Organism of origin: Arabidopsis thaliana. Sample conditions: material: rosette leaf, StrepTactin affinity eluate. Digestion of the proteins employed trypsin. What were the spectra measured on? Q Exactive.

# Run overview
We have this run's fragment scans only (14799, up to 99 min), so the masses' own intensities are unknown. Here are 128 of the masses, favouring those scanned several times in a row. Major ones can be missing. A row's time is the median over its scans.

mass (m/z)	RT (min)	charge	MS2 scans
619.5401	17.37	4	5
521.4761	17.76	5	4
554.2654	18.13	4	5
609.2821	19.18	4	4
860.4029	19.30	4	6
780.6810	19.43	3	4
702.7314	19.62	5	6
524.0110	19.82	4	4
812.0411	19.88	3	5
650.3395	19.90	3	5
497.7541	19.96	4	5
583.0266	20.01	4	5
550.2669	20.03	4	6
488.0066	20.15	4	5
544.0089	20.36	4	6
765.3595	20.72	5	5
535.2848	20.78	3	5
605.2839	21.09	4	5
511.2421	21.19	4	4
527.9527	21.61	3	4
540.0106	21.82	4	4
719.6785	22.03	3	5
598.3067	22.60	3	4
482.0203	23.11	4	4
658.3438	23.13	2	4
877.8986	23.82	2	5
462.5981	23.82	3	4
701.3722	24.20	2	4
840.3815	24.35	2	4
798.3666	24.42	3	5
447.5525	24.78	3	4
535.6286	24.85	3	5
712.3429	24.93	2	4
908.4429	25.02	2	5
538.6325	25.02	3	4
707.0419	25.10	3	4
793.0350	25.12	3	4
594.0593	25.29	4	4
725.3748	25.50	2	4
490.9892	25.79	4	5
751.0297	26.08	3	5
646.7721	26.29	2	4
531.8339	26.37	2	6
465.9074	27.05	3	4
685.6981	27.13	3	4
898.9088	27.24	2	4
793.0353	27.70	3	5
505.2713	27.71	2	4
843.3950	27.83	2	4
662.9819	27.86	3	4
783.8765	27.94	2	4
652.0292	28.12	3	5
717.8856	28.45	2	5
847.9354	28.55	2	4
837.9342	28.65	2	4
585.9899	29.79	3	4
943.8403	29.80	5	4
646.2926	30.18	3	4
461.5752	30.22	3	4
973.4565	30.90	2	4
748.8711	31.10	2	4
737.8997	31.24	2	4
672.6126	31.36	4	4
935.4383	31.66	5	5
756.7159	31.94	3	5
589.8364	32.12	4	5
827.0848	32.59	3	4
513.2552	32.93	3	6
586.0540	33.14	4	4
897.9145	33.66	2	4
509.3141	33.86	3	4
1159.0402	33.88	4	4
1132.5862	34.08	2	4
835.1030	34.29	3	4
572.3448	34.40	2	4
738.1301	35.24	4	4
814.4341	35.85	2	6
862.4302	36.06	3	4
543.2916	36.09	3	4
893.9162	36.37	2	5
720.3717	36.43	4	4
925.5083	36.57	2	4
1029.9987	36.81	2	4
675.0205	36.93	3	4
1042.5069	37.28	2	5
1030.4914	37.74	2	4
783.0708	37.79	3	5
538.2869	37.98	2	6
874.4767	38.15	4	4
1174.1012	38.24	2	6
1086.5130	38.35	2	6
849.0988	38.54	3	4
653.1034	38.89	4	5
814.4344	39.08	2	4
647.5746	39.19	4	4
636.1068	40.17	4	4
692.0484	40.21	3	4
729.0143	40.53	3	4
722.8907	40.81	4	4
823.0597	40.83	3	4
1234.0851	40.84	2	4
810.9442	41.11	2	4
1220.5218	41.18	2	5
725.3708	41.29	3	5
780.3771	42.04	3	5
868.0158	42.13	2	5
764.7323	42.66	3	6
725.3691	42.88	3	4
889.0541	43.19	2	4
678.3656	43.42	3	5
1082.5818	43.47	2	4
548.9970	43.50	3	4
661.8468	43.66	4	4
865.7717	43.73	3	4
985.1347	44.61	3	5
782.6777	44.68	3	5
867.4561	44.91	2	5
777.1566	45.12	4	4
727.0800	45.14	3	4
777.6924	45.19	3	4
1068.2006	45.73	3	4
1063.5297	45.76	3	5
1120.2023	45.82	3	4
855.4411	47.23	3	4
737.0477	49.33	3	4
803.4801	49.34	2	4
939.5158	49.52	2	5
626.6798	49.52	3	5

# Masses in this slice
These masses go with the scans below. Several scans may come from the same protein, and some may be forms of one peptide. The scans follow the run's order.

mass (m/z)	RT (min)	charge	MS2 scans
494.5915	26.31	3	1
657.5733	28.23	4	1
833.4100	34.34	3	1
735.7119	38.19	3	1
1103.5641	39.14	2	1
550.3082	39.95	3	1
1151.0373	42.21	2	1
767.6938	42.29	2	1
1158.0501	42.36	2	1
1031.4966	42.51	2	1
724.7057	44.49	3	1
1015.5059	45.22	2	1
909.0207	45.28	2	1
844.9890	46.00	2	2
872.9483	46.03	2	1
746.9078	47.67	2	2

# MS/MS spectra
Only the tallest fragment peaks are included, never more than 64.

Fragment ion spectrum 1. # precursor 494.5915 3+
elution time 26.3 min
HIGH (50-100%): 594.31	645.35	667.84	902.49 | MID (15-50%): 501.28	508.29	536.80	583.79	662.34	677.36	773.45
What each peak is:
mz,ion
508.29,y4
645.35,y5 +H
773.45,y6 +K
902.49,y7 +E
501.28,y8(2+) +V
536.80,y9(2+) +A
594.31,y10(2+) +D
667.84,y11(2+) +F
Leading candidate: FFDAVEKHYGIR - firm

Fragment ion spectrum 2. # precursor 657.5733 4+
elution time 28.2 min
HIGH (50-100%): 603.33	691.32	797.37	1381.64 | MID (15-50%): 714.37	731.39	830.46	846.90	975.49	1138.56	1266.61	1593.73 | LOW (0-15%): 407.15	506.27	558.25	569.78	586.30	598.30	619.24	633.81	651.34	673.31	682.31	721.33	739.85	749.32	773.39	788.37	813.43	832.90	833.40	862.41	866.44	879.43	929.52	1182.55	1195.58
What each peak is:
mz,ion
833.40,y7
1266.61,y11
633.81,y11(2+)
1381.64,y12 +D
691.32,y12(2+)
862.41,b19(2+)
682.31,y12-18(2+)
Leading candidate: GGGGGYLAVSSPVSGDKAYASENEVQK - tentative

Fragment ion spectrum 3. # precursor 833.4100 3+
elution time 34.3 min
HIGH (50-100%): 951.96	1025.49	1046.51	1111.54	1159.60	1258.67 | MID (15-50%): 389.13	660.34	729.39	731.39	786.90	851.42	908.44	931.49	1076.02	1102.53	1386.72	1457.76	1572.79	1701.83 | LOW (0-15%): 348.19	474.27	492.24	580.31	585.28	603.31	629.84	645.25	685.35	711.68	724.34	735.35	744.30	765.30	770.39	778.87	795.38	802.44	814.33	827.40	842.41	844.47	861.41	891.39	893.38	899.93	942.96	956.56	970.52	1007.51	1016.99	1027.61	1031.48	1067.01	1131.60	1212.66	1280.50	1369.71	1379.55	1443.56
What each peak is:
mz,ion
474.27,y4
603.31,y5 +E
802.44,y7 +AK
931.49,y8 +E
1046.51,y9 +D
1159.60,y10 +L
580.31,y10(2+)
1258.67,y11 +V
629.84,y11(2+)
1386.72,y12 +Q
1457.76,y13 +A
729.39,y13(2+)
1572.79,y14 +D
786.90,y14(2+)
1701.83,y15 +E
851.42,y15(2+)
908.44,y16(2+) +N
951.96,y17(2+) +S
1025.49,y18(2+) +F
1076.02,y19(2+) +T
1111.54,y20(2+) +A
348.19,b3 +YLA
1369.71,y12-17
685.35,y12-17(2+)
842.41,y15-18(2+)
899.93,y16-17(2+)
942.96,y17-18(2+)
1016.99,y18-17(2+)
1067.01,y19-18(2+)
1102.53,y20-18(2+)
827.40,parent-18(3+)
Leading candidate: YLATFSNEDAQVLDEAKEEAVR - firm

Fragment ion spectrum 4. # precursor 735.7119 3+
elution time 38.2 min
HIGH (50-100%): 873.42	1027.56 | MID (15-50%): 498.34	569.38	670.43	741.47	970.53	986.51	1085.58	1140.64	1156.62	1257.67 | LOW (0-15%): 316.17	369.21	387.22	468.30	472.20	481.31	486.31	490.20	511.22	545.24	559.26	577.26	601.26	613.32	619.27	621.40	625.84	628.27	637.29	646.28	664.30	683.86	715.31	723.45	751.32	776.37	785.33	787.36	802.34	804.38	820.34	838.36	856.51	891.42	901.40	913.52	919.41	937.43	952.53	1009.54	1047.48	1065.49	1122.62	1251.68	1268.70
What each peak is:
mz,ion
498.34,y4
569.38,y5 +A
670.43,y6 +T
741.47,y7 +A
913.52,y9 +GD
970.53,y10 +G
1027.56,y11 +G
1140.64,y12 +L
1268.70,y13 +Q
637.29,b6
751.32,b7 +N
838.36,b8 +S
937.43,b9 +V
1065.49,b10 +Q
481.31,y4-17
723.45,y7-18
952.53,y10-18
1009.54,y11-18
1122.62,y12-18
1251.68,y13-17
625.84,y13-18(2+)
472.20,b5-18
619.27,b6-18
820.34,b8-18
919.41,b9-18
1047.48,b10-18
Leading candidate: SSSLDFNSVQLGGGDATAPLLR - firm
Further peaks fit a co-eluting peptide: TITAVIPYFGYAR (2+, m/z 736.40): y7 873.42, y8 986.51, y9 1085.58, y10 1156.62, y11 1257.67

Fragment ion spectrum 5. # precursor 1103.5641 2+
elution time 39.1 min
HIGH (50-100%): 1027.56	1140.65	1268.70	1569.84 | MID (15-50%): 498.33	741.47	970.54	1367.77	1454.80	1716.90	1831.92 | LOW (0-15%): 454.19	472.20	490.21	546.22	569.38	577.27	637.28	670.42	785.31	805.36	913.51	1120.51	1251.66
Compared with scan 4, this peptide measures about 1.00 Da heavier. The peaks in common include that scan's y5, y6, y7, y9, y10, y11, y12 and y13.
What each peak is:
mz,ion
569.38,y5
670.42,y6 +T
741.47,y7 +A
913.51,y9 +GD
970.54,y10 +G
1027.56,y11 +G
1140.65,y12 +L
1268.70,y13 +Q
1367.77,y14 +V
1454.80,y15 +S
1569.84,y16 +N(+0.98)
1716.90,y17 +F
1831.92,y18 +D
490.21,b5
637.28,b6 +F
1251.66,y13-17
472.20,b5-18
Leading candidate: SSSLDFN(+0.98)SVQLGGGDATAPLLR - good

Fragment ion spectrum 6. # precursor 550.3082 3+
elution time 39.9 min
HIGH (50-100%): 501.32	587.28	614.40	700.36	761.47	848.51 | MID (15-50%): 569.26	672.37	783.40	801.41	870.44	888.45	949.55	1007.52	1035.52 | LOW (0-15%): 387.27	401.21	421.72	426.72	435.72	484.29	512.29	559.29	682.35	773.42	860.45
What each peak is:
mz,ion
501.32,y4
614.40,y5 +L
761.47,y6 +F
848.51,y7 +S
949.55,y8 +T
587.28,b5
700.36,b6 +L
801.41,b7 +T
401.21,b7(2+)
888.45,b8 +S
1035.52,b9 +F
484.29,y4-17
569.26,b5-18
682.35,b6-18
783.40,b7-18
870.44,b8-18
435.72,b8-18(2+)
559.29,a5
672.37,a6
773.42,a7
860.45,a8
1007.52,a9
Leading candidate: RDVESLTSFLNLVR - firm

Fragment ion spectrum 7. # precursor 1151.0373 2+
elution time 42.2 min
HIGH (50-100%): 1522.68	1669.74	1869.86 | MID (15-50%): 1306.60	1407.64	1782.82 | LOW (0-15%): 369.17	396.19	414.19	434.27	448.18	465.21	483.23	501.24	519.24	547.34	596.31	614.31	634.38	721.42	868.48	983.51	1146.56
What each peak is:
mz,ion
547.34,y5
634.38,y6 +S
721.42,y7 +S
868.48,y8 +F
983.51,y9 +D
1146.56,y10 +Y
1306.60,y11 +C(+57.02)
1407.64,y12 +T
1522.68,y13 +D
1669.74,y14 +F
1782.82,y15 +L
1869.86,y16 +S
519.24,b6
414.19,b5-18
501.24,b6-18
614.31,b7-18
Leading candidate: GSSSISLFDTC(+57.02)YDFSSLSTVK - firm

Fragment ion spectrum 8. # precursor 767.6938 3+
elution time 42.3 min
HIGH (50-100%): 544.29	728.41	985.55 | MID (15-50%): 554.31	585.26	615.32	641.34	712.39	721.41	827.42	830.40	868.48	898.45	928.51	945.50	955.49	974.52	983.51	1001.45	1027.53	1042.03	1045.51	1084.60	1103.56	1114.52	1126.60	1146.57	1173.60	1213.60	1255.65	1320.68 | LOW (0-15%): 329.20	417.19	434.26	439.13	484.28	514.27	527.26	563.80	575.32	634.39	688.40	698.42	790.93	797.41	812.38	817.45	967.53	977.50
Same neutral mass as scan 7, at another charge and at about the same time. Recurring here: scan 7's y6, y7, y8, y9 and y10.
What each peak is:
mz,ion
434.26,y4
634.39,y6 +SL
721.41,y7 +S
868.48,y8 +F
983.51,y9 +D
1146.57,y10 +Y
Leading candidate: GSSSISLFDTC(+57.02)YDFSSLSTVK - good
Further peaks fit a co-eluting peptide: KIDELVEEAVEFADASPQPGR (3+, m/z 767.39): y5 554.31, y6 641.34, y9 898.45, b9 1027.53, y10 1045.51, b11 1255.65

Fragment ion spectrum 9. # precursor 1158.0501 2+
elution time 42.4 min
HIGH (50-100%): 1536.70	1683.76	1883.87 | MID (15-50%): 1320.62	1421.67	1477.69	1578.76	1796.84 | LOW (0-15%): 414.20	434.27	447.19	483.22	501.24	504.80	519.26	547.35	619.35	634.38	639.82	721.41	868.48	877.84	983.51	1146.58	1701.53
Compared with scan 7, the neutral mass is about 14.03 Da heavier. The peaks in common include scan 7's y5, y6, y7, y8, y9 and y10. Moved by the same mass: that scan's y11 to 1320.62, y12 to 1421.67, y13 to 1536.70, y14 to 1683.76, y15 to 1796.84.
What each peak is:
mz,ion
434.27,y4
547.35,y5 +L
634.38,y6 +S
721.41,y7 +S
868.48,y8 +F
983.51,y9 +D
1146.58,y10 +Y
1320.62,y11 +C(+71.04)
1421.67,y12 +T
1536.70,y13 +D
1683.76,y14 +F
1796.84,y15 +L
1883.87,y16 +S
414.20,b5-18
501.24,b6-18
Leading candidate: GSSSISLFDTC(+71.04)YDFSSLSTVK - good

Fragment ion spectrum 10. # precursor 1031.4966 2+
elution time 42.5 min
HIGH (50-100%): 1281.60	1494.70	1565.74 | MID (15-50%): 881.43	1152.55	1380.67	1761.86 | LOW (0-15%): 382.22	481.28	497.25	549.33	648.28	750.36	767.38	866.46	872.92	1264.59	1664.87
What each peak is:
mz,ion
767.38,y5
866.46,y6 +V
1152.55,y9 +GND
1281.60,y10 +E
1380.67,y11 +V
1494.70,y12 +N
1565.74,y13 +A
1761.86,y15 +PV
881.43,y15(2+)
497.25,b4
750.36,y5-17
872.92,y15-17(2+)
Leading candidate: WNPVANVEGNDVW(+31.99)NFLR - good

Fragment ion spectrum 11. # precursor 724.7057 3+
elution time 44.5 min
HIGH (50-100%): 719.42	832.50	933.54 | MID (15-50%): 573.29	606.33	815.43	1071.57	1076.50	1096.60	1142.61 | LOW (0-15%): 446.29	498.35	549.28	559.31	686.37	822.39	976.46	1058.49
What each peak is:
mz,ion
446.29,y4
606.33,y5 +C(+57.02)
719.42,y6 +I
832.50,y7 +I
933.54,y8 +T
1096.60,y9 +Y
573.29,b5
686.37,b6 +L
815.43,b7 +E
1076.50,b9 +C(+57.02)T
1058.49,b9-18
Leading candidate: ISEKDLEC(+57.02)TYTIIC(+57.02)SIVK - firm

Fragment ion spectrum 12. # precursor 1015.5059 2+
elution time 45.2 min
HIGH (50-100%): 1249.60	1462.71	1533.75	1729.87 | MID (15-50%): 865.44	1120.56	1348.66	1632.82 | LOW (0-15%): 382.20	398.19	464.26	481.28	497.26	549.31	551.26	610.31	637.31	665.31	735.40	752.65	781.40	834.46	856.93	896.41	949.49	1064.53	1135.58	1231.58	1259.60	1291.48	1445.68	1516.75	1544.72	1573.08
Compared with scan 10, this peptide measures about 31.98 Da lighter. Recurring here: that scan's b4. Shifted by that mass: that scan's y5 to 735.40, y6 to 834.46, y9 to 1120.56, y10 to 1249.60, y11 to 1348.66.
What each peak is:
mz,ion
549.31,y4
735.40,y5 +W
834.46,y6 +V
949.49,y7 +D
1120.56,y9 +GN
1249.60,y10 +E
1348.66,y11 +V
1462.71,y12 +N
1533.75,y13 +A
1632.82,y14 +V
1729.87,y15 +P
865.44,y15(2+)
398.19,b3 +WNP
497.26,b4 +V
781.40,b7 +ANV
1231.58,y10-18
1445.68,y12-17
856.93,y15-17(2+)
551.26,b5-17
665.31,b6-17
481.28,int PVANV
Leading candidate: WNPVANVEGNDVWNFLR - firm

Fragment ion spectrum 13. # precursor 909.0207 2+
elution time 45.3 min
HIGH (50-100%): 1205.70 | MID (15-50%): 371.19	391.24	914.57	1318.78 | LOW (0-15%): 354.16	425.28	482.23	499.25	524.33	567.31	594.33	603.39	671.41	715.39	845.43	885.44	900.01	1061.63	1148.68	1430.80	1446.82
What each peak is:
mz,ion
391.24,y3 +FPK
603.39,y5 +LV
914.57,y8 +PTI
1061.63,y9 +F
1148.68,y10 +S
1205.70,y11 +G
1318.78,y12 +L
1446.82,y13 +Q
371.19,b3 +QEL
499.25,b4 +Q
715.39,y13-17(2+)
482.23,b4-17
594.33,b5-18
885.44,b8-18
900.01,parent-18(2+)
425.28,int PTIL
671.41,int PTILVF
Leading candidate: QELQLGSFPTILVFPK - firm

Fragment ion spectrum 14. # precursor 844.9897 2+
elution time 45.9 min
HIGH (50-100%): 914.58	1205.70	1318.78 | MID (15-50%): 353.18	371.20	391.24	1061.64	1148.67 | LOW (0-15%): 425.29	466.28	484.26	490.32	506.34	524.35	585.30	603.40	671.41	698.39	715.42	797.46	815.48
Against scan 13, the neutral mass is about 128.06 Da lighter. Recurring here: that scan's y3, y8, y9, y10, y11 and y12.
What each peak is:
mz,ion
391.24,y3 +FPK
914.58,y8
1061.64,y9 +F
1148.67,y10 +S
1205.70,y11 +G
1318.78,y12 +L
371.20,b3 +ELQ
524.35,int PTILV
671.41,int PTILVF
Leading candidate: ELQLGSFPTILVFPK - good

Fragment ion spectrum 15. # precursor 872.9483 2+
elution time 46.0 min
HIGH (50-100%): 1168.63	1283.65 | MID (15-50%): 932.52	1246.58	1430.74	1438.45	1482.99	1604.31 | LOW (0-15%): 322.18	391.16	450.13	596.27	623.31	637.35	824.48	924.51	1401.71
What each peak is:
mz,ion
637.35,y5
924.51,y8 +TSV
1168.63,y10 +PF
1283.65,y11 +D
1430.74,y12 +F
Leading candidate: SVQFDPFTSVFETLK - good

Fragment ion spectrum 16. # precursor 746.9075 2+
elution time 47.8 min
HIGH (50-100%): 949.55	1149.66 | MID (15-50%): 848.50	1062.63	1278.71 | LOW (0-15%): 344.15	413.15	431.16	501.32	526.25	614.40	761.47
Compared with scan 6, this peptide measures about 156.10 Da lighter. The peaks in common include that scan's y4, y5, y6, y7 and y8.
What each peak is:
mz,ion
501.32,y4
614.40,y5 +L
761.47,y6 +F
848.50,y7 +S
949.55,y8 +T
1062.63,y9 +L
1149.66,y10 +S
1278.71,y11 +E
344.15,b3 +DVE
Leading candidate: DVESLTSFLNLVR - firm

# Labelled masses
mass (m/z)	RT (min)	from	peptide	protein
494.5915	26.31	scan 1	FFDAVEKHYGIR	APR1
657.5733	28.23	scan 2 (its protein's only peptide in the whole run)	GGGGGYLAVSSPVSGDKAYASENEVQK (uncertain)	AT4G01670 protein (Q8GXD3), if the peptide is right (rests on one peptide)
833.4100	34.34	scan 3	YLATFSNEDAQVLDEAKEEAVR	F14P3.15
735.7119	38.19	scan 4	SSSLDFNSVQLGGGDATAPLLR	ASPG1
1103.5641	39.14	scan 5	SSSLDFN(+0.98)SVQLGGGDATAPLLR	ASPG1
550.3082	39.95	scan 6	RDVESLTSFLNLVR	APR1
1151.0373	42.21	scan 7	GSSSISLFDTC(+57.02)YDFSSLSTVK	ASPG1
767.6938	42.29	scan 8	GSSSISLFDTC(+57.02)YDFSSLSTVK	ASPG1
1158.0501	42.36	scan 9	GSSSISLFDTC(+71.04)YDFSSLSTVK	ASPG1
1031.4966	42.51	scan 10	WNPVANVEGNDVW(+31.99)NFLR	APR1 (or a close relative)
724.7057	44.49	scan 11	ISEKDLEC(+57.02)TYTIIC(+57.02)SIVK	F14P3.15
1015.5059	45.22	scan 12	WNPVANVEGNDVWNFLR	APR1 (or a close relative)
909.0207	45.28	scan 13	QELQLGSFPTILVFPK	APR1
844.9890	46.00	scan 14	ELQLGSFPTILVFPK	APR1 (or a close relative)
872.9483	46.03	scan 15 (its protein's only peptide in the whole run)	SVQFDPFTSVFETLK	CHL (rests on one peptide)
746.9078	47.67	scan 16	DVESLTSFLNLVR	APR1

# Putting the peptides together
- Scans 1, 6, 10, 12, 13, 14 and 16: 6 peptides of 5'-adenylylsulfate reductase 1, chloroplastic (APR1, P92979). These scans cover residues 160-171, 259-275, 424-439 and 452-465 of its 465 residues. 2 of the peptides could also come from a close relative.
- Scans 3 and 11: 2 peptides of Eukaryotic translation initiation factor 3 subunit M (F14P3.15, Q8W4A0). These scans cover residues 71-88 and 204-225 of its 417 residues.
- Scans 4, 5, 7, 8 and 9: 2 peptides of Protein ASPARTIC PROTEASE IN GUARD CELL 1 (ASPG1, Q9LS40). These scans cover residues 316-337 and 409-429 of its 500 residues.